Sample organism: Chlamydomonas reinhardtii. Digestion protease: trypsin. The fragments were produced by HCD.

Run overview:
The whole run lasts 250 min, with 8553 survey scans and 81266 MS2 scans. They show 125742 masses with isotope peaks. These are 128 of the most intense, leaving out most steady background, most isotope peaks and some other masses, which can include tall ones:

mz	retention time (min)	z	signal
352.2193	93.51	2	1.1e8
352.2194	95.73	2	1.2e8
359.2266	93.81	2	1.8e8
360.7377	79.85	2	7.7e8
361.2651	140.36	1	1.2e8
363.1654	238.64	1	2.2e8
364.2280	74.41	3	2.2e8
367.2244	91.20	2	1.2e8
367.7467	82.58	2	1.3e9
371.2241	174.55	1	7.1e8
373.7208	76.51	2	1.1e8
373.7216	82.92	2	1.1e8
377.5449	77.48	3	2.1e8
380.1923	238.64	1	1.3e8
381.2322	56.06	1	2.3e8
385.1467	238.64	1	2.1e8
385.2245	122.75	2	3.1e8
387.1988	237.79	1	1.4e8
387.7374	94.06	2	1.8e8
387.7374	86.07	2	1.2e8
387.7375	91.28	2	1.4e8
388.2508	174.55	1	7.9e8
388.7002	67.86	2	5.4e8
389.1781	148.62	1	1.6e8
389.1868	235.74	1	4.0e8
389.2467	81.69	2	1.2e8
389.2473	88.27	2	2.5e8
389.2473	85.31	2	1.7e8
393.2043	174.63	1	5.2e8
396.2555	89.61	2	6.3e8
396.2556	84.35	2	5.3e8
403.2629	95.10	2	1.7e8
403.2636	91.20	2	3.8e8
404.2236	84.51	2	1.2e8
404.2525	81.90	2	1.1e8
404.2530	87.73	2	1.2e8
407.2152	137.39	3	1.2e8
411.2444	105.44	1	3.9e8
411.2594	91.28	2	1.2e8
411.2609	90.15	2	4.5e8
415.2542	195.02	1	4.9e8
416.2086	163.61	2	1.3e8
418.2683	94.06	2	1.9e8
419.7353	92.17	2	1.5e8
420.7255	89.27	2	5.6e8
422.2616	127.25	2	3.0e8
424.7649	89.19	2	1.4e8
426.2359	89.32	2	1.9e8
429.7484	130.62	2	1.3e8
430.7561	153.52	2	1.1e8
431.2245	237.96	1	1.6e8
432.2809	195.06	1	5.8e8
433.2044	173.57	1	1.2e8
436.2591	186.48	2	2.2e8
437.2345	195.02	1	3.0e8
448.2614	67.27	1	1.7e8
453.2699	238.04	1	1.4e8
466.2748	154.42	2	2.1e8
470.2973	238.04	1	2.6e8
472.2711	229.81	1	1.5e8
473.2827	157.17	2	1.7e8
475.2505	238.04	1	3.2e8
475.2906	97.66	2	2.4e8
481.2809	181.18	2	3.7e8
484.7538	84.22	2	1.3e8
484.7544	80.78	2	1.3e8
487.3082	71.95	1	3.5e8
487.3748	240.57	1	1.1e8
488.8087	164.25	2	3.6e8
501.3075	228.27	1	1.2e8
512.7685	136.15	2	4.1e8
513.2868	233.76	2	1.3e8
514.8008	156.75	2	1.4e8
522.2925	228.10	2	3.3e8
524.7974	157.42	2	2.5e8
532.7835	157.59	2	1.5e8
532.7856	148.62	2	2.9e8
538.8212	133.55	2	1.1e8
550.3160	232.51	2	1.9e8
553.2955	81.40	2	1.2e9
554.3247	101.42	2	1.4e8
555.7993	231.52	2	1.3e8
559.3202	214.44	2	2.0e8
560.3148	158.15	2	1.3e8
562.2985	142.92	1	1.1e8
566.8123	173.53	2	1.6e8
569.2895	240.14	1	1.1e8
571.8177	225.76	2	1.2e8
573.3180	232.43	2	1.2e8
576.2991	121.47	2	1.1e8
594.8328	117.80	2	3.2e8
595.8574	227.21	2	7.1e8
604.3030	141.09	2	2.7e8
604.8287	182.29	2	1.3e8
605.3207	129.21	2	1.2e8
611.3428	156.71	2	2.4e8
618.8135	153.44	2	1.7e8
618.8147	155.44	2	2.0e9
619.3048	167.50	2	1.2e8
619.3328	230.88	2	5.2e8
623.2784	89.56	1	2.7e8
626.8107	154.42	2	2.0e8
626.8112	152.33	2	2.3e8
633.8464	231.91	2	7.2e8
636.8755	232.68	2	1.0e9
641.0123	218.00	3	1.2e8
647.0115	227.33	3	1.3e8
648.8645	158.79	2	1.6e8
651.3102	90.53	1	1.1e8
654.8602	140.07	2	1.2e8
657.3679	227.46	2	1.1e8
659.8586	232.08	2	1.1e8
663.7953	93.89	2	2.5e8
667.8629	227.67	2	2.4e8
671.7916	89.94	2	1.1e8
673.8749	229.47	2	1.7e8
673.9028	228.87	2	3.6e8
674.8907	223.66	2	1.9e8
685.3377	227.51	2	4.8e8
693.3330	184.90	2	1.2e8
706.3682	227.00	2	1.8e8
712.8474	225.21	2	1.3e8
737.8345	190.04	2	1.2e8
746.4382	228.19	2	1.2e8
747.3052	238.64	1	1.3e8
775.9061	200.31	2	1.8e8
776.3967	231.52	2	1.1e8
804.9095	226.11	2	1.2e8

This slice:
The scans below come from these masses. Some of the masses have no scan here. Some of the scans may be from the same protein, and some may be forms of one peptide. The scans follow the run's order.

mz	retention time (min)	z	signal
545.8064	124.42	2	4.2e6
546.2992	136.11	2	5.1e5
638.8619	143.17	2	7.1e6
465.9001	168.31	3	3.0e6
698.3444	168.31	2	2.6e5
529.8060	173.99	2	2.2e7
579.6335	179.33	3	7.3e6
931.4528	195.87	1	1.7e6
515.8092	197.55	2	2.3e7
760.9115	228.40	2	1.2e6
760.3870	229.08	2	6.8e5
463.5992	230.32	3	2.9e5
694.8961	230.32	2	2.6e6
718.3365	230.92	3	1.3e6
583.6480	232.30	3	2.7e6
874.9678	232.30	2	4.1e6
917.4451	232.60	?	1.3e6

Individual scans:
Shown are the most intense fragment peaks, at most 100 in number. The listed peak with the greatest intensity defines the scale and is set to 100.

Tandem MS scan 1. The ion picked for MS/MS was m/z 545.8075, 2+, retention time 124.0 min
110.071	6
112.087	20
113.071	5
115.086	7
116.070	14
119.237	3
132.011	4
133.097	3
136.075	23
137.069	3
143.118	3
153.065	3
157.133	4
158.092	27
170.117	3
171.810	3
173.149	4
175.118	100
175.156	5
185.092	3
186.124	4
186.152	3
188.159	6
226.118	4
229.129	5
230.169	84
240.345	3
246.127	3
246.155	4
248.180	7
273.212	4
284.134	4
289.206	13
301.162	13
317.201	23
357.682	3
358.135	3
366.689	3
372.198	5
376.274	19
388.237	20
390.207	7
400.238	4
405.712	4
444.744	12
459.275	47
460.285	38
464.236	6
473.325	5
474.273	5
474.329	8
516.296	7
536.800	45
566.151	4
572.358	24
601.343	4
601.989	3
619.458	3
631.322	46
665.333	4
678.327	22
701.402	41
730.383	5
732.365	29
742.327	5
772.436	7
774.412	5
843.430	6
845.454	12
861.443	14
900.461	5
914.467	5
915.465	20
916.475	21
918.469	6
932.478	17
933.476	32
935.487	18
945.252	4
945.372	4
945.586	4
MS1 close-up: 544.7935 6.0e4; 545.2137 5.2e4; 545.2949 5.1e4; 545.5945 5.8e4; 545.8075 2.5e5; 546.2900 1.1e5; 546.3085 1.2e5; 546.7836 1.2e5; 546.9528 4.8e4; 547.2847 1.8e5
Fragment ions: 175.118 is y1 +R, 246.155 is y2 +A, 460.285 is y4 +TL, 774.412 is y7 +AQD, 317.201 is b1 +[TMT6plex]-S, 388.237 is b2 +A, 516.296 is b3 +Q, 631.322 is b4 +D, 732.365 is b5 +T, 845.454 is b6 +L, 158.092 is y1-NH3, 229.129 is y2-NH3, 289.206 is a1, 536.800 is parent-H2O++, 112.087 is Imm-R-NH3, 230.169 is whole tag
Match: [TMT6plex]-SAQDTLAR, 0.99
From: Dynein-1-beta heavy chain, flagellar inner arm I1 complex (DHC10, Q9MBF8)

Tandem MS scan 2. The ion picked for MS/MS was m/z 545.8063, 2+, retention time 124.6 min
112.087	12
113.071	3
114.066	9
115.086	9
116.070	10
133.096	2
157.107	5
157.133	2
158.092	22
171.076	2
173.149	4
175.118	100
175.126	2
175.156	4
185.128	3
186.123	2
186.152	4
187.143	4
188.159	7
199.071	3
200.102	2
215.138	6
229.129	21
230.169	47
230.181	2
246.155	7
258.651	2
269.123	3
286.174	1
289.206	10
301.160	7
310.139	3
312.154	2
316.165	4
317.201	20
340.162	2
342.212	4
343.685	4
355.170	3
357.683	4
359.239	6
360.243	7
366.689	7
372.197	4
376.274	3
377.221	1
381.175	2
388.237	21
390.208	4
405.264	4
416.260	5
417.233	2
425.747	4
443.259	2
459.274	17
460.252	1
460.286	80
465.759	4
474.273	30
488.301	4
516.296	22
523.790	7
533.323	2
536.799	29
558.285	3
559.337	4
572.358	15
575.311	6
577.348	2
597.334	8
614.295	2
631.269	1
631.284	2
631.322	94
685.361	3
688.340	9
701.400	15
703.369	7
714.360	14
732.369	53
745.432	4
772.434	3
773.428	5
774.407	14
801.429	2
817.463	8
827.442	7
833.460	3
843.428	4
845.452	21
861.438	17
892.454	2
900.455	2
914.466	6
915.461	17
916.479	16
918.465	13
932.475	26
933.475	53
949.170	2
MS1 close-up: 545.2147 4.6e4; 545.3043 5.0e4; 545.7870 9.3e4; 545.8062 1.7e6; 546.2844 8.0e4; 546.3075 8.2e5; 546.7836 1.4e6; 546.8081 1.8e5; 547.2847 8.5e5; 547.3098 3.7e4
Same precursor as scan 1. Recurring here: scan 1's b3, b4, b5, b6, y1, y2, y4 and y7.
Fragment ions: 175.118 is y1 +R, 246.155 is y2 +A, 359.239 is y3 +L, 460.286 is y4 +T, 575.311 is y5 +D, 703.369 is y6 +Q, 774.407 is y7 +A, 317.201 is b1 +[TMT6plex]-S, 388.237 is b2 +A, 516.296 is b3 +Q, 631.322 is b4 +D, 732.369 is b5 +T, 845.452 is b6 +L, 157.107 is y1-H2O, 158.092 is y1-NH3, 229.129 is y2-NH3, 342.212 is y3-NH3, 443.259 is y4-NH3, 558.285 is y5-NH3, 685.361 is y6-H2O, 614.295 is b4-NH3, 714.360 is b5-H2O, 827.442 is b6-H2O, 289.206 is a1, 360.243 is a2, 488.301 is a3, 817.463 is a6, 536.799 is parent-H2O++, 157.133 is internal LA-CO, 185.128 is internal LA, 187.143 is internal TL-CO, 200.102 is internal AQ, 215.138 is internal TL, 286.174 is internal TLA, 112.087 is Imm-R-NH3, 230.169 is whole tag
Match: [TMT6plex]-SAQDTLAR, 0.99
From: Dynein-1-beta heavy chain, flagellar inner arm I1 complex (DHC10, Q9MBF8)

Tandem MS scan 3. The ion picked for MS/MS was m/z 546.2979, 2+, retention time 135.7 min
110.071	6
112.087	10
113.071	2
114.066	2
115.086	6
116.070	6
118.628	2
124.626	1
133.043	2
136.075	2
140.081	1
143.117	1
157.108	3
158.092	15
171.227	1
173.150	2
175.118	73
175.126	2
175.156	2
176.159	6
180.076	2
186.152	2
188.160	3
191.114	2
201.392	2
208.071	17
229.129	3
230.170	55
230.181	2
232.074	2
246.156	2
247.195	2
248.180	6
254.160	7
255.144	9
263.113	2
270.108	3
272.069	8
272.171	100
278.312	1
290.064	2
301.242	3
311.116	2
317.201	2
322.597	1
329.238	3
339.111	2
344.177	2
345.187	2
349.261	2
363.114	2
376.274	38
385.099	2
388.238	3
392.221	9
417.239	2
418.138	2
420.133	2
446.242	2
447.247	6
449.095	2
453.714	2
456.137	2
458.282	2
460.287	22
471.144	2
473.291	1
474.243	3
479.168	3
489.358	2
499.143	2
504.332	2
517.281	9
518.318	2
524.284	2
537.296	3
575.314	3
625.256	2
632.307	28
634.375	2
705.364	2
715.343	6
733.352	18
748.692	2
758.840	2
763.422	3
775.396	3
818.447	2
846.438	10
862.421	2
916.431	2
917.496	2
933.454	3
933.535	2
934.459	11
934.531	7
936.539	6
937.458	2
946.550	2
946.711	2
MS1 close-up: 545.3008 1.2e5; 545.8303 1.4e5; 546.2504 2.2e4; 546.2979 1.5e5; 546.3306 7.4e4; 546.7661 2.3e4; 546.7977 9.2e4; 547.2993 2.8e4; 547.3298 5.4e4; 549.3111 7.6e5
Relative to scan 1, the neutral mass is about 0.98 Da heavier. Recurring here: that scan's b1, b2, y1, y2 and y4. Shifted by that mass: scan 1's b3 to 517.281, b4 to 632.307, b5 to 733.352, b6 to 846.438, y7 to 775.396.
Fragment ions: 175.118 is y1 +R, 246.156 is y2 +A, 460.287 is y4 +TL, 575.314 is y5 +D, 775.396 is y7 +AQ[Deamidated], 317.201 is b1 +[TMT6plex]-S, 388.238 is b2 +A, 517.281 is b3 +Q[Deamidated], 632.307 is b4 +D, 733.352 is b5 +T, 846.438 is b6 +L, 157.108 is y1-H2O, 158.092 is y1-NH3, 229.129 is y2-NH3, 715.343 is b5-H2O, 705.364 is a5, 818.447 is a6, 537.296 is parent-H2O++, 112.087 is Imm-R-NH3, 230.170 is whole tag
Match: [TMT6plex]-SAQ[Deamidated]DTLAR, 0.99
From: Dynein-1-beta heavy chain, flagellar inner arm I1 complex (DHC10, Q9MBF8)

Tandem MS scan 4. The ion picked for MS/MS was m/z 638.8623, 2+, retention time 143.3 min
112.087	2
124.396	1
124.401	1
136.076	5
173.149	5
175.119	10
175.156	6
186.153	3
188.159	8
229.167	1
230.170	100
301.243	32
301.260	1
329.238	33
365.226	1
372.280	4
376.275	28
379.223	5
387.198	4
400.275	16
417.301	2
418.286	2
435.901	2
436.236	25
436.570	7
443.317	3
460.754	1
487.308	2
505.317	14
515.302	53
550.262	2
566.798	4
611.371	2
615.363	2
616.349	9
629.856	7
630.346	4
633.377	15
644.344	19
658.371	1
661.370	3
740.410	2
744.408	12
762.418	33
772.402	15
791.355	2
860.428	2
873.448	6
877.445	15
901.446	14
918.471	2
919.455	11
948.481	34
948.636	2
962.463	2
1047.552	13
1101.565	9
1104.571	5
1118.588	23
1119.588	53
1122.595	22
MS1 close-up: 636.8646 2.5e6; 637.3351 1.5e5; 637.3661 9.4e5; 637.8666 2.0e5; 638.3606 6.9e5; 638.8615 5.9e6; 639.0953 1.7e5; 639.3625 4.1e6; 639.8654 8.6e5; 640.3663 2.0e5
Fragment ions: 376.275 is y1 +K[TMT6plex], 505.317 is y2 +E, 633.377 is y3 +Q, 762.418 is y4 +E, 877.445 is y5 +D, 948.481 is y6 +A, 329.238 is b1 +[TMT6plex]-V, 400.275 is b2 +A, 515.302 is b3 +D, 644.344 is b4 +E, 772.402 is b5 +Q, 901.446 is b6 +E, 615.363 is y3-H2O, 616.349 is y3-NH3, 744.408 is y4-H2O, 301.243 is a1, 372.280 is a2, 487.308 is a3, 873.448 is a6, 629.856 is parent-H2O++, 630.346 is parent-NH3++, 230.170 is whole tag
Match: [TMT6plex]-VADEQEK[TMT6plex], 0.99
From: Dynein-1-beta heavy chain, flagellar inner arm I1 complex (DHC10, Q9MBF8)

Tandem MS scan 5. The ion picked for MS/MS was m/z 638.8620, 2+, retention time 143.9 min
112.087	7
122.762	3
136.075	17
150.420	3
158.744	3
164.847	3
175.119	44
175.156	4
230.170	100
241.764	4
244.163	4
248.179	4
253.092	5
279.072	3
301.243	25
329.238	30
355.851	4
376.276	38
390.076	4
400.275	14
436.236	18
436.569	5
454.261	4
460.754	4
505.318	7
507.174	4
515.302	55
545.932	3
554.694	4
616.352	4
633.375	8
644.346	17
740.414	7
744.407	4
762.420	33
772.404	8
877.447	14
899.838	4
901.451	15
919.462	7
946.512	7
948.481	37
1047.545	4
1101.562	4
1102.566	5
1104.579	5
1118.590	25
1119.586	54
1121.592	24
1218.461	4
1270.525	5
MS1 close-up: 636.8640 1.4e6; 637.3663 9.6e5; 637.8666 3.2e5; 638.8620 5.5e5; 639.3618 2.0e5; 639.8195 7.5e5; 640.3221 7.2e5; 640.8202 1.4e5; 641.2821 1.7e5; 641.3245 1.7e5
The same precursor as scan 4. Shared peaks include that scan's b5, b6, y1, y2, y3, y4, y5 and y6.
Fragment ions: 376.276 is y1 +K[TMT6plex], 505.318 is y2 +E, 633.375 is y3 +Q, 762.420 is y4 +E, 877.447 is y5 +D, 948.481 is y6 +A, 329.238 is b1 +[TMT6plex]-V, 400.275 is b2 +A, 515.302 is b3 +D, 644.346 is b4 +E, 772.404 is b5 +Q, 901.451 is b6 +E, 616.352 is y3-NH3, 744.407 is y4-H2O, 301.243 is a1, 230.170 is whole tag
Match: [TMT6plex]-VADEQEK[TMT6plex], 0.99
From: Dynein-1-beta heavy chain, flagellar inner arm I1 complex (DHC10, Q9MBF8)

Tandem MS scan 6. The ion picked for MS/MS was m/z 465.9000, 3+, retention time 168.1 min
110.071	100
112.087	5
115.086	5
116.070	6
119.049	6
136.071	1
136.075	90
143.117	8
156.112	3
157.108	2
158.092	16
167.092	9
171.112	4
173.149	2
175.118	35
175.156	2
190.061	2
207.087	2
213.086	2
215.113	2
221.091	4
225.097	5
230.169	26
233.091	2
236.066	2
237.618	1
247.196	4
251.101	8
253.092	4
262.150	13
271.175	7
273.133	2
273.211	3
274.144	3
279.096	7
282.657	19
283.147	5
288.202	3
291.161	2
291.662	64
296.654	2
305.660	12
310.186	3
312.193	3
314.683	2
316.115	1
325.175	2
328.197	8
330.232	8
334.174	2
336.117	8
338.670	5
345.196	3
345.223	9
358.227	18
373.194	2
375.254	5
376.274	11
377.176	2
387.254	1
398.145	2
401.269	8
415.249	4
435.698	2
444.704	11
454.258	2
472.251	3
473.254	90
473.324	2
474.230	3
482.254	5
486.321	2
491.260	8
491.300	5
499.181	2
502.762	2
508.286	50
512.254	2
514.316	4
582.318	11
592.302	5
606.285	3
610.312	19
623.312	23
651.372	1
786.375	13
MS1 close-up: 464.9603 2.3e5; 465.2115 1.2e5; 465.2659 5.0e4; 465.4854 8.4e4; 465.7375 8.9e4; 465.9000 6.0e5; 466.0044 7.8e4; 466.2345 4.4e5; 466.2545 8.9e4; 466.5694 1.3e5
Fragment ions: 175.118 is y1 +R, 288.202 is y2 +L, 345.223 is y3 +G, 508.286 is y4 +Y, 623.312 is y5 +D, 786.375 is y6 +Y, 358.227 is b1 +[TMT6plex]-Q, 473.254 is b2 +D, 610.312 is b3 +H, 305.660 is b3++, 444.704 is b5++ +YD, 157.108 is y1-H2O, 158.092 is y1-NH3, 271.175 is y2-NH3, 328.197 is y3-NH3, 491.260 is y4-NH3, 606.285 is y5-NH3, 592.302 is b3-H2O, 296.654 is b3-H2O++, 435.698 is b5-H2O++, 330.232 is a1, 582.318 is a3, 143.117 is internal GL-CO, 171.112 is internal GL, 221.091 is internal YG, 225.097 is internal DH-CO, 251.101 is internal YD-CO, 253.092 is internal DH, 279.096 is internal YD, 334.174 is internal YGL, 336.117 is internal DYG, 499.181 is internal YDYG, 110.071 is Imm-H, 112.087 is Imm-R-NH3, 136.075 is Imm-Y, 230.169 is whole tag
Match: [TMT6plex]-QDHYDYGLR, 0.99
From: Dynein-1-beta heavy chain, flagellar inner arm I1 complex (DHC10, Q9MBF8)

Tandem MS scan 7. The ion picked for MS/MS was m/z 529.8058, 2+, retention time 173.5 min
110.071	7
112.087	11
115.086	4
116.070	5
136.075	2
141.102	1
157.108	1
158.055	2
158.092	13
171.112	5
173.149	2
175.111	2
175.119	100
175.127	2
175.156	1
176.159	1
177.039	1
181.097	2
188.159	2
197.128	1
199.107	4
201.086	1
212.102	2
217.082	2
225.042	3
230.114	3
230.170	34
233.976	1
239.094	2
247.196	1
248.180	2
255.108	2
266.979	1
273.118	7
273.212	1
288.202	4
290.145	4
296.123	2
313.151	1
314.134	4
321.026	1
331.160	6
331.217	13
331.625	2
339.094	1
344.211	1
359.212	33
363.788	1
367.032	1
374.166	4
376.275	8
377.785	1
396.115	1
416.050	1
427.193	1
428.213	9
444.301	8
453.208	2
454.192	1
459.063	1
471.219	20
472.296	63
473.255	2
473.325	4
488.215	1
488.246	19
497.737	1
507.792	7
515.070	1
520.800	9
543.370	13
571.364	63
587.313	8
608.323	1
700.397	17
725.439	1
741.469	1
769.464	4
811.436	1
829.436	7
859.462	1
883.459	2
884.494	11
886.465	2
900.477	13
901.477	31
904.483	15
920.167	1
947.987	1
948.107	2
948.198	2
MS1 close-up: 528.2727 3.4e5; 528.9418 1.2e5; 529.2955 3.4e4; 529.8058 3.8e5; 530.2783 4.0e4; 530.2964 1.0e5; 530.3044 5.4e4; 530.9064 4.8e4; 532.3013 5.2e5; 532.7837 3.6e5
Fragment ions: 175.119 is y1 +R, 290.145 is y2 +D, 488.246 is y4 +PT, 587.313 is y5 +V, 700.397 is y6 +L, 359.212 is b1 +[TMT6plex]-E, 472.296 is b2 +L, 571.364 is b3 +V, 769.464 is b5 +PT, 884.494 is b6 +D, 157.108 is y1-H2O, 158.092 is y1-NH3, 273.118 is y2-NH3, 374.166 is y3-NH3, 471.219 is y4-NH3, 331.217 is a1, 444.301 is a2, 543.370 is a3, 741.469 is a5, 520.800 is parent-H2O++, 171.112 is internal PT-CO, 181.097 is internal PT-H2O, 197.128 is internal VP, 199.107 is internal PT, 217.082 is internal TD, 296.123 is internal PTD-H2O, 314.134 is internal PTD, 112.087 is Imm-R-NH3, 230.170 is whole tag
Match: [TMT6plex]-ELVPTDR, 0.75
From: Dynein-1-beta heavy chain, flagellar inner arm I1 complex (DHC10, Q9MBF8), if the peptide is right

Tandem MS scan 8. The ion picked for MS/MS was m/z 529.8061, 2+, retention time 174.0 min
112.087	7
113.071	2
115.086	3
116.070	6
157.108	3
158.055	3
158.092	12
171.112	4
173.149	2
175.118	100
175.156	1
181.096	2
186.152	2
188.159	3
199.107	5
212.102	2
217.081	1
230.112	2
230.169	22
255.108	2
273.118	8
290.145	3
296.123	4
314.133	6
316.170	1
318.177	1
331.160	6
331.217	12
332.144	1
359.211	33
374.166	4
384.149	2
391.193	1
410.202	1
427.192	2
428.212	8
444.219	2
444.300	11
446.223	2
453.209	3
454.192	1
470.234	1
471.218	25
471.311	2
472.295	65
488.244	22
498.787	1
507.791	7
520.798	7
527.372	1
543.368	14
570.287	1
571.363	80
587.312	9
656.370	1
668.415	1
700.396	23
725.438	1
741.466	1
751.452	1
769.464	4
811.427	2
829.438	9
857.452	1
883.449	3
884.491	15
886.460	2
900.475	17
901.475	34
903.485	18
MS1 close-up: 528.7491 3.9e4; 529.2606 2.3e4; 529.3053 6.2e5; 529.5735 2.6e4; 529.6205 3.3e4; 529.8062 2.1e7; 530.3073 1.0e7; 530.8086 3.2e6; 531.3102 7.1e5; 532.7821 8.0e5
Fragment ions: 175.118 is y1 +R, 290.145 is y2 +D, 391.193 is y3 +T, 488.244 is y4 +P, 587.312 is y5 +V, 700.396 is y6 +L, 359.211 is b1 +[TMT6plex]-E, 472.295 is b2 +L, 571.363 is b3 +V, 668.415 is b4 +P, 769.464 is b5 +T, 884.491 is b6 +D, 157.108 is y1-H2O, 158.092 is y1-NH3, 273.118 is y2-NH3, 374.166 is y3-NH3, 470.234 is y4-H2O, 471.218 is y4-NH3, 570.287 is y5-NH3, 751.452 is b5-H2O, 331.217 is a1, 444.300 is a2, 543.368 is a3, 741.466 is a5, 520.798 is parent-H2O++, 171.112 is internal PT-CO, 181.096 is internal PT-H2O, 199.107 is internal PT, 217.081 is internal TD, 296.123 is internal PTD-H2O, 314.133 is internal PTD, 112.087 is Imm-R-NH3, 230.169 is whole tag
Match: [TMT6plex]-ELVPTDR, 0.99
From: Dynein-1-beta heavy chain, flagellar inner arm I1 complex (DHC10, Q9MBF8)

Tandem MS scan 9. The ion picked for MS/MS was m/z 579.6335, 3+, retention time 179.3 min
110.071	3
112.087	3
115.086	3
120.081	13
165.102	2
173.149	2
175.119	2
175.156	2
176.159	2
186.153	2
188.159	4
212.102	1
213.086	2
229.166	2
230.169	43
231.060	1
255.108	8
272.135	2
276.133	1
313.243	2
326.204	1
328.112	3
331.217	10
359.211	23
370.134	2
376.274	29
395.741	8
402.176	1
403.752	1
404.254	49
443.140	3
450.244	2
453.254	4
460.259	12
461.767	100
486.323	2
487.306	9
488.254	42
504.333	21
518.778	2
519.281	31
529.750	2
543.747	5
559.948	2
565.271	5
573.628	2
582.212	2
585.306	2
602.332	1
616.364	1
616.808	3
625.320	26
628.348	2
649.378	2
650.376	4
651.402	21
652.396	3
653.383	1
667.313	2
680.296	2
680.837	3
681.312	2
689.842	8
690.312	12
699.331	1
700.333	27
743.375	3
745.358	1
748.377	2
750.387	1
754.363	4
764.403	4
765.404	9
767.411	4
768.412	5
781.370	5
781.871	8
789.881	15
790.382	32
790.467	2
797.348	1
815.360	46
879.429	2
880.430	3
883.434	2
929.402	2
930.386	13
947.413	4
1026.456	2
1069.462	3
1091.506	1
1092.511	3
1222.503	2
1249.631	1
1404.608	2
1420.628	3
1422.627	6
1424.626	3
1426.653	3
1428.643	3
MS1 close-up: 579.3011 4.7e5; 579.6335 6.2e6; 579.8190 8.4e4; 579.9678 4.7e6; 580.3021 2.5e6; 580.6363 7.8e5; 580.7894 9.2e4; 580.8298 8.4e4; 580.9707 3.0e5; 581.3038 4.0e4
Fragment ions: 376.274 is y1 +K[TMT6plex], 504.333 is y2 +Q, 651.402 is y3 +F, 326.204 is y3++, 404.254 is y4++ +R, 461.767 is y5++ +D, 519.281 is y6++ +D, 1249.631 is y8 +PD, 625.320 is y8++, 689.842 is y9++ +E, 359.211 is b1 +[TMT6plex]-E, 488.254 is b2 +E, 585.306 is b3 +P, 700.333 is b4 +D, 815.360 is b5 +D, 930.386 is b6 +D, 543.747 is b7++ +R, 681.312 is b9++ +FQ, 486.323 is y2-H2O, 487.306 is y2-NH3, 790.467 is y4-NH3, 395.741 is y4-NH3++, 453.254 is y5-NH3++, 616.808 is y8-NH3++, 680.837 is y9-H2O++, 797.348 is b5-H2O, 1069.462 is b7-NH3, 331.217 is a1, 460.259 is a2, 573.628 is parent-H2O+++, 213.086 is internal PD, 231.060 is internal DD, 272.135 is internal DR, 276.133 is internal FQ, 328.112 is internal PDD, 443.140 is internal PDDD, 112.087 is Imm-R-NH3, 120.081 is Imm-F, 230.169 is whole tag
Match: [TMT6plex]-EEPDDDRFQK[TMT6plex], 0.99
From: Dynein-1-beta heavy chain, flagellar inner arm I1 complex (DHC10, Q9MBF8)

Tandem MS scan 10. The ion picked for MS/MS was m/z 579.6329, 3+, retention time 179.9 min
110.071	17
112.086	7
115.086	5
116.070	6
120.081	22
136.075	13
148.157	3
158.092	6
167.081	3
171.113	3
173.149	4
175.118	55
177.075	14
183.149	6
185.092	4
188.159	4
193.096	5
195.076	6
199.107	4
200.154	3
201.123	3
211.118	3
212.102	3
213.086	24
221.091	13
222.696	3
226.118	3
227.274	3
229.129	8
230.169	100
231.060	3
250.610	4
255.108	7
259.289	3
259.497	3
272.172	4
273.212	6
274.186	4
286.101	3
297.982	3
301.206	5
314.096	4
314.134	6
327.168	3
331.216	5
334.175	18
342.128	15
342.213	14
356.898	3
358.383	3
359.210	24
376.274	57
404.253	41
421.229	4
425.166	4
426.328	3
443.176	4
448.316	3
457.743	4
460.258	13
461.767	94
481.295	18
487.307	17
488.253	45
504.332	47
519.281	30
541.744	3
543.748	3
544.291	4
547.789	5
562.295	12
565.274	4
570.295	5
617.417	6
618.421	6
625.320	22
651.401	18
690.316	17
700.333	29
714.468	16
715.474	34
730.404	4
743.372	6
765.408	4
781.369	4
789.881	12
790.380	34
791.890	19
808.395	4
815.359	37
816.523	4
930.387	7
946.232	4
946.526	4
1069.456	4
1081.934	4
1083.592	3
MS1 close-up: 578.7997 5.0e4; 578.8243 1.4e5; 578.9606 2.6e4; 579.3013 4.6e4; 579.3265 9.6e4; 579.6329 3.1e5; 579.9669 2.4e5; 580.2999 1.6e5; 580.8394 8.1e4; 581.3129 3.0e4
The same precursor as scan 9. Recurring here: that scan's b7++, y1, y2, y3, y4++, y5++, y6++ and y8++.
Fragment ions: 376.274 is y1 +K[TMT6plex], 504.332 is y2 +Q, 651.401 is y3 +F, 404.253 is y4++ +R, 461.767 is y5++ +D, 519.281 is y6++ +D, 625.320 is y8++ +PD, 359.210 is b1 +[TMT6plex]-E, 488.253 is b2 +E, 700.333 is b4 +PD, 815.359 is b5 +D, 930.387 is b6 +D, 543.748 is b7++ +R, 487.307 is y2-NH3, 1069.456 is b7-NH3, 331.216 is a1, 460.258 is a2, 185.092 is internal PD-CO, 213.086 is internal PD, 231.060 is internal DD, 342.128 is internal EPD, 112.086 is Imm-R-NH3, 120.081 is Imm-F, 230.169 is whole tag
Match: [TMT6plex]-EEPDDDRFQK[TMT6plex], 0.99
From: Dynein-1-beta heavy chain, flagellar inner arm I1 complex (DHC10, Q9MBF8)

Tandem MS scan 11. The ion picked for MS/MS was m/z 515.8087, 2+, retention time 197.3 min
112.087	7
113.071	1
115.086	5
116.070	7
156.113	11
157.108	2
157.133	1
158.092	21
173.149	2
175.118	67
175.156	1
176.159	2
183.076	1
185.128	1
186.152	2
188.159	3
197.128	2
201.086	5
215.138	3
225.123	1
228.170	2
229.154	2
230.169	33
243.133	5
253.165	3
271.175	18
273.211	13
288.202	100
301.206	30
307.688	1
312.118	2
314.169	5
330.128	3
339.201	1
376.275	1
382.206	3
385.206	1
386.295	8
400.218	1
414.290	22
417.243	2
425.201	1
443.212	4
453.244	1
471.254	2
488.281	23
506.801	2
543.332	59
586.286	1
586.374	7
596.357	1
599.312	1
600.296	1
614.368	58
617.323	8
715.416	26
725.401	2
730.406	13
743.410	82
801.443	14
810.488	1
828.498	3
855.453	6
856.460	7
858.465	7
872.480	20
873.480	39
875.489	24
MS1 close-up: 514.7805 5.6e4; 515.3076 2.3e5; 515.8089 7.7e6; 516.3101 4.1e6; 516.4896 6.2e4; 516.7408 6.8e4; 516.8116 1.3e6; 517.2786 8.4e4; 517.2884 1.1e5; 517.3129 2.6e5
Fragment ions: 175.118 is y1 +R, 288.202 is y2 +L, 417.243 is y3 +E, 488.281 is y4 +A, 617.323 is y5 +E, 730.406 is y6 +I, 301.206 is b1 +[TMT6plex]-A, 414.290 is b2 +I, 543.332 is b3 +E, 614.368 is b4 +A, 743.410 is b5 +E, 157.108 is y1-H2O, 158.092 is y1-NH3, 271.175 is y2-NH3, 400.218 is y3-NH3, 471.254 is y4-NH3, 599.312 is y5-H2O, 600.296 is y5-NH3, 596.357 is b4-H2O, 725.401 is b5-H2O, 273.211 is a1, 386.295 is a2, 586.374 is a4, 715.416 is a5, 506.801 is parent-H2O++, 183.076 is internal EA-H2O, 201.086 is internal EA, 215.138 is internal IE-CO, 225.123 is internal IE-H2O, 243.133 is internal IE, 312.118 is internal EAE-H2O, 314.169 is internal IEA, 330.128 is internal EAE, 443.212 is internal IEAE, 112.087 is Imm-R-NH3, 230.169 is whole tag
Match: [TMT6plex]-AIEAELR, 0.98
From: Dynein-1-beta heavy chain, flagellar inner arm I1 complex (DHC10, Q9MBF8)

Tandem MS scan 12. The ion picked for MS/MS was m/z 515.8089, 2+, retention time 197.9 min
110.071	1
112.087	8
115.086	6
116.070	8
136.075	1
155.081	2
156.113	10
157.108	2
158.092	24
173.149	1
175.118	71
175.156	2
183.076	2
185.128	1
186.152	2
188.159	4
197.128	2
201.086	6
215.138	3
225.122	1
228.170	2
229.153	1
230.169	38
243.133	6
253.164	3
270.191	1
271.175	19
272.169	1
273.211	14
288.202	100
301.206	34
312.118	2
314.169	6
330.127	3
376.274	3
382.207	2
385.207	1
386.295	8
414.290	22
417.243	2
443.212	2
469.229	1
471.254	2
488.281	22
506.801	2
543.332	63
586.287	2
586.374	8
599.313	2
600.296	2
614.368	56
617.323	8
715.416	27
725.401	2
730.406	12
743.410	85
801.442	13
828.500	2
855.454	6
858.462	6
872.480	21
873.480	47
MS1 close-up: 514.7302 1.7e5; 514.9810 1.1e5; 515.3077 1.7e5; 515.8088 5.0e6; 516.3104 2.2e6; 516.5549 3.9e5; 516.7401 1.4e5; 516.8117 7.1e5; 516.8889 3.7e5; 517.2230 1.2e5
The same precursor as scan 11. Recurring here: scan 11's b4, b5, y1, y2, y3, y4, y5 and y6.
Fragment ions: 175.118 is y1 +R, 288.202 is y2 +L, 417.243 is y3 +E, 488.281 is y4 +A, 617.323 is y5 +E, 730.406 is y6 +I, 301.206 is b1 +[TMT6plex]-A, 414.290 is b2 +I, 543.332 is b3 +E, 614.368 is b4 +A, 743.410 is b5 +E, 157.108 is y1-H2O, 158.092 is y1-NH3, 270.191 is y2-H2O, 271.175 is y2-NH3, 471.254 is y4-NH3, 599.313 is y5-H2O, 600.296 is y5-NH3, 725.401 is b5-H2O, 273.211 is a1, 386.295 is a2, 586.374 is a4, 715.416 is a5, 506.801 is parent-H2O++, 183.076 is internal EA-H2O, 201.086 is internal EA, 215.138 is internal IE-CO, 225.122 is internal IE-H2O, 243.133 is internal IE, 312.118 is internal EAE-H2O, 314.169 is internal IEA, 330.127 is internal EAE, 443.212 is internal IEAE, 112.087 is Imm-R-NH3, 230.169 is whole tag
Match: [TMT6plex]-AIEAELR, 0.98
From: Dynein-1-beta heavy chain, flagellar inner arm I1 complex (DHC10, Q9MBF8)

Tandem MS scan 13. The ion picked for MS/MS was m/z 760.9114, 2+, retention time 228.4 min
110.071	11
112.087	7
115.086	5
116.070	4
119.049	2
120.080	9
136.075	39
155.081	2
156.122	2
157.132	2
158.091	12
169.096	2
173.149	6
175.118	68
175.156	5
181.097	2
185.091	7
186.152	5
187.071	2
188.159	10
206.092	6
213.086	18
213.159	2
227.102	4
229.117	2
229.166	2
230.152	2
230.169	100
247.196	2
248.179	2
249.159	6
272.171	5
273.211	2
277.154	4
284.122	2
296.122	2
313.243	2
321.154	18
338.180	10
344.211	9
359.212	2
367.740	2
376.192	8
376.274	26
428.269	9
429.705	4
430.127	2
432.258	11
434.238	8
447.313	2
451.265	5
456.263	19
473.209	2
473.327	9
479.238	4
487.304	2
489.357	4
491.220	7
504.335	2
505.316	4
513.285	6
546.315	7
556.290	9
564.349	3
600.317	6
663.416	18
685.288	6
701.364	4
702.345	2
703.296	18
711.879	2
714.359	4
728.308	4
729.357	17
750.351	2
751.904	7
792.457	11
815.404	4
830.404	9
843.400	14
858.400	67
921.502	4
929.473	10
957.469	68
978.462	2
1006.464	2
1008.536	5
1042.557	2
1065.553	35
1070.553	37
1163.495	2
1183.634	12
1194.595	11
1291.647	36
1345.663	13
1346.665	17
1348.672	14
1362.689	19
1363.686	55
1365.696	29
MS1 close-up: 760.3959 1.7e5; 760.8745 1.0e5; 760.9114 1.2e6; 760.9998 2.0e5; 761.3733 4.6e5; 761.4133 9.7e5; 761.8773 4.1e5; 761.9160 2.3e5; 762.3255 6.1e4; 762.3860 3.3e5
Fragment ions: 175.118 is y1 +R, 338.180 is y2 +Y, 451.265 is y3 +L, 564.349 is y4 +I, 663.416 is y5 +V, 792.457 is y6 +E, 921.502 is y7 +E, 1008.536 is y8 +S, 1065.553 is y9 +G, 1194.595 is y10 +E, 456.263 is b2 +[TMT6plex]-PE, 513.285 is b3 +G, 600.317 is b4 +S, 729.357 is b5 +E, 858.400 is b6 +E, 957.469 is b7 +V, 1070.553 is b8 +I, 1183.634 is b9 +L, 158.091 is y1-NH3, 321.154 is y2-NH3, 434.238 is y3-NH3, 428.269 is a2, 701.364 is a5, 830.404 is a6, 929.473 is a7, 1042.557 is a8, 751.904 is parent-H2O++, 187.071 is internal EG, 213.159 is internal VI, 229.117 is internal EV, 249.159 is internal LY-CO, 277.154 is internal LY, 112.087 is Imm-R-NH3, 136.075 is Imm-Y, 230.169 is whole tag
Match: [TMT6plex]-PEGSEEVILYR, 0.99
From: Dynein-1-beta heavy chain, flagellar inner arm I1 complex (DHC10, Q9MBF8)

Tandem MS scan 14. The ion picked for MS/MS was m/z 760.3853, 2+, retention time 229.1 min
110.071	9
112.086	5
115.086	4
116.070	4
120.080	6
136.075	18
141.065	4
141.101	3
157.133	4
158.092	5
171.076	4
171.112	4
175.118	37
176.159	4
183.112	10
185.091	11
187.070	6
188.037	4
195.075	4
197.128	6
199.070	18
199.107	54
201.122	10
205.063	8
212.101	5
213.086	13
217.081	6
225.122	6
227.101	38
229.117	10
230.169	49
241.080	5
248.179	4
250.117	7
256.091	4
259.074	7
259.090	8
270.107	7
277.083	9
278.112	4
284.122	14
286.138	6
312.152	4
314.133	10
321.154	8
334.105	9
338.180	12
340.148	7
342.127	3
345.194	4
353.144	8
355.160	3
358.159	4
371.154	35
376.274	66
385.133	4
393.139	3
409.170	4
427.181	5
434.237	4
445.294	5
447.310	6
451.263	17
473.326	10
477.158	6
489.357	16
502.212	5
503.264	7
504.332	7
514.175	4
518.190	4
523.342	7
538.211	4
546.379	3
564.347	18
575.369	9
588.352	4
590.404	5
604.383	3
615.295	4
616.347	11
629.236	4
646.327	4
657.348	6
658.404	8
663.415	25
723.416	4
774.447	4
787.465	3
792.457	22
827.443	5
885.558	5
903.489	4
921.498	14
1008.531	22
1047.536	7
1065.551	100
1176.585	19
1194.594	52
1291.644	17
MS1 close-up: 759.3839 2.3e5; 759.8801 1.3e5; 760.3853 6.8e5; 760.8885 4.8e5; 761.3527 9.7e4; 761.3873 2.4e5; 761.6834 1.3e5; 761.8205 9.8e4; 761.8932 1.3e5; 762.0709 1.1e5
Against scan 13, the neutral mass is about 1.05 Da lighter. Shared peaks include that scan's y3, y4, y5, y6, y7, y8, y9 and y10.
Fragment ions: 175.118 is y1 +R, 338.180 is y2 +Y, 451.263 is y3 +L, 564.347 is y4 +I, 663.415 is y5 +V, 792.457 is y6 +E, 921.498 is y7 +E, 1008.531 is y8 +S, 1065.551 is y9 +G, 1194.594 is y10 +E, 1291.644 is y11 +P, 646.327 is y11++, 229.117 is b2 +LD, 158.092 is y1-NH3, 321.154 is y2-NH3, 434.237 is y3-NH3, 774.447 is y6-H2O, 903.489 is y7-H2O, 1047.536 is y9-H2O, 1176.585 is y10-H2O, 201.122 is a2, 284.122 is internal PEG, 340.148 is internal EEV-H2O, 342.127 is internal DPE, 358.159 is internal EEV, 371.154 is internal PEGS, 629.236 is internal PEGSEE, 112.086 is Imm-R-NH3, 136.075 is Imm-Y
Match: LDPEGSEEVILYR, 0.99
From: Dynein-1-beta heavy chain, flagellar inner arm I1 complex (DHC10, Q9MBF8)

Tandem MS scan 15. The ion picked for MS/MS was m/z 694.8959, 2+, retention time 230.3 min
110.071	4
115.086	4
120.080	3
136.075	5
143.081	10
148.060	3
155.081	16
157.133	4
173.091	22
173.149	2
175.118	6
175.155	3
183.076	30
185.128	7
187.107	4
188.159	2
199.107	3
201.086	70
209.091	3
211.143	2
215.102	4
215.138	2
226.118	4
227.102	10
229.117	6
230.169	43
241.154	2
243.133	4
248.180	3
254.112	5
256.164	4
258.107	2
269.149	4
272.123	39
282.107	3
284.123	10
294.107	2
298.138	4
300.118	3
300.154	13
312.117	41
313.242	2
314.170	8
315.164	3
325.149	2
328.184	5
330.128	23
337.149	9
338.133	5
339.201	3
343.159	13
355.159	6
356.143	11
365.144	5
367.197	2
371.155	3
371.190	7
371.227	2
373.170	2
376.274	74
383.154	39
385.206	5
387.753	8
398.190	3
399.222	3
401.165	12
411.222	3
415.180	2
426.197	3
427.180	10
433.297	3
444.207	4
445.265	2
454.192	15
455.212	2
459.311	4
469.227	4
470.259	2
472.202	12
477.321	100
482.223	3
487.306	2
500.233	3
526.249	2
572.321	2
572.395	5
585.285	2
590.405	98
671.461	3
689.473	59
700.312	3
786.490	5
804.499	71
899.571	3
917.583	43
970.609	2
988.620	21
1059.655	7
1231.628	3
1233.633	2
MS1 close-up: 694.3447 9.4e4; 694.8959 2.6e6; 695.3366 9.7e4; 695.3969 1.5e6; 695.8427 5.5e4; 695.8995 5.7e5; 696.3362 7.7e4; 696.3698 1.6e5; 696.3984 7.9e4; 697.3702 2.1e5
Fragment ions: 376.274 is y1 +K[TMT6plex], 477.321 is y2 +T, 590.405 is y3 +L, 689.473 is y4 +V, 804.499 is y5 +D, 917.583 is y6 +L, 988.620 is y7 +A, 1059.655 is y8 +A, 201.086 is b2 +EA, 330.128 is b3 +E, 401.165 is b4 +A, 472.202 is b5 +A, 585.285 is b6 +L, 700.312 is b7 +D, 459.311 is y2-H2O, 572.395 is y3-H2O, 671.461 is y4-H2O, 786.490 is y5-H2O, 899.571 is y6-H2O, 970.609 is y7-H2O, 183.076 is b2-H2O, 312.117 is b3-H2O, 383.154 is b4-H2O, 454.192 is b5-H2O, 173.091 is a2, 373.170 is a4, 444.207 is a5, 115.086 is internal AA-CO, 143.081 is internal AA, 157.133 is internal AL-CO, 185.128 is internal AL, 187.107 is internal DV-CO, 215.102 is internal DV, 215.138 is internal LT, 229.117 is internal LD, 254.112 is internal AEA-H2O, 256.164 is internal AAL, 272.123 is internal AEA, 300.154 is internal ALD, 328.184 is internal LDV, 343.159 is internal AEAA, 371.190 is internal AALD, 385.206 is internal EAAL, 399.222 is internal ALDV, 230.169 is whole tag
Match: EAEAALDVLTK[TMT6plex], 0.99
From: Dynein-1-beta heavy chain, flagellar inner arm I1 complex (DHC10, Q9MBF8)

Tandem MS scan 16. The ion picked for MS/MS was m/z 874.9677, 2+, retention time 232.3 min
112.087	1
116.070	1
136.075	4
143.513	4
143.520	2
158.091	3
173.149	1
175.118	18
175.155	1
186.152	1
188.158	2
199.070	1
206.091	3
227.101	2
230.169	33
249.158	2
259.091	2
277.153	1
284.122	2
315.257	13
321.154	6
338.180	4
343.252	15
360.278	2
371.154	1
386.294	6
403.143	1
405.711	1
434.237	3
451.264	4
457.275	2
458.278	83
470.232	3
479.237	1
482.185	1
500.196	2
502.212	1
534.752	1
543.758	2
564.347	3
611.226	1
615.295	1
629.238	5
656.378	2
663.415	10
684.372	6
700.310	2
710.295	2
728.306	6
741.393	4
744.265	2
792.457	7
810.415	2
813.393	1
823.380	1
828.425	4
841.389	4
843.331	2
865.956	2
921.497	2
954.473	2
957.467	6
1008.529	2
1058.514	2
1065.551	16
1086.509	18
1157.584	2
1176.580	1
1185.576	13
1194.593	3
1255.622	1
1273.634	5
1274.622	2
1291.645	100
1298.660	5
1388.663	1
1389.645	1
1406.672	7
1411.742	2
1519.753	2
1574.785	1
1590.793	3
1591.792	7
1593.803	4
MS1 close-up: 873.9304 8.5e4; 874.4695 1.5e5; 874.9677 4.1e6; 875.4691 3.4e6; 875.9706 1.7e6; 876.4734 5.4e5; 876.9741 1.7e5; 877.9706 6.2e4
Relative to scan 14, this peptide measures about 229.16 Da heavier. Shared peaks include that scan's y4, y5, y6, y7, y8, y9, y10 and y11. Moved by the same mass: scan 14's b2 to 458.278.
Fragment ions: 175.118 is y1 +R, 338.180 is y2 +Y, 451.264 is y3 +L, 564.347 is y4 +I, 663.415 is y5 +V, 792.457 is y6 +E, 921.497 is y7 +E, 1008.529 is y8 +S, 1065.551 is y9 +G, 1194.593 is y10 +E, 1291.645 is y11 +P, 1406.672 is y12 +D, 343.252 is b1 +[TMT6plex]-L, 458.278 is b2 +D, 684.372 is b4 +PE, 741.393 is b5 +G, 828.425 is b6 +S, 957.467 is b7 +E, 1086.509 is b8 +E, 1185.576 is b9 +V, 1298.660 is b10 +I, 1411.742 is b11 +L, 158.091 is y1-NH3, 321.154 is y2-NH3, 434.237 is y3-NH3, 1176.580 is y10-H2O, 1273.634 is y11-H2O, 1274.622 is y11-NH3, 1388.663 is y12-H2O, 1389.645 is y12-NH3, 810.415 is b6-H2O, 315.257 is a1, 656.378 is a4, 1058.514 is a8, 1157.584 is a9, 865.956 is parent-H2O++, 227.101 is internal PE, 249.158 is internal LY-CO, 259.091 is internal EE, 277.153 is internal LY, 284.122 is internal PEG, 371.154 is internal PEGS, 403.143 is internal EGSE, 500.196 is internal PEGSE, 629.238 is internal PEGSEE, 112.087 is Imm-R-NH3, 136.075 is Imm-Y, 230.169 is whole tag
Match: [TMT6plex]-LDPEGSEEVILYR, 0.99
From: Dynein-1-beta heavy chain, flagellar inner arm I1 complex (DHC10, Q9MBF8)

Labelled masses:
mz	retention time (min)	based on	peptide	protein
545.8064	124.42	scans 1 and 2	[TMT6plex]-SAQDTLAR	DHC10
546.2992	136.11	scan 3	[TMT6plex]-SAQ[Deamidated]DTLAR	DHC10
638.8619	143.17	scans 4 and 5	[TMT6plex]-VADEQEK[TMT6plex]	DHC10
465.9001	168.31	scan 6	[TMT6plex]-QDHYDYGLR	DHC10
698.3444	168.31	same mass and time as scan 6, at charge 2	[TMT6plex]-QDHYDYGLR	DHC10
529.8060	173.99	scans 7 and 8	[TMT6plex]-ELVPTDR	DHC10
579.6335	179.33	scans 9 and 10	[TMT6plex]-EEPDDDRFQK[TMT6plex]	DHC10
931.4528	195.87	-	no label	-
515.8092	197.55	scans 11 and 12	[TMT6plex]-AIEAELR	DHC10
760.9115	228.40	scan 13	[TMT6plex]-PEGSEEVILYR	DHC10
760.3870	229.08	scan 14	LDPEGSEEVILYR	DHC10
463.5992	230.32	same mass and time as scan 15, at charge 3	EAEAALDVLTK[TMT6plex]	DHC10
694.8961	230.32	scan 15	EAEAALDVLTK[TMT6plex]	DHC10
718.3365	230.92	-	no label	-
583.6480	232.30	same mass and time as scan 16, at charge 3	[TMT6plex]-LDPEGSEEVILYR	DHC10
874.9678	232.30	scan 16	[TMT6plex]-LDPEGSEEVILYR	DHC10
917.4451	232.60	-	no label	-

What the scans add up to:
- Scans 1, 2, 3, 4, 5, 6, 8, 9, 10, 11, 12, 13, 14, 15 and 16: 9 peptides of Dynein-1-beta heavy chain, flagellar inner arm I1 complex (DHC10, Q9MBF8). These scans cover residues 2012-2020, 2036-2048, 2090-2096, 2150-2159, 2325-2331, 3140-3146, 3182-3192 and 3307-3314 of its 4513 residues. Scan 7 may belong here too.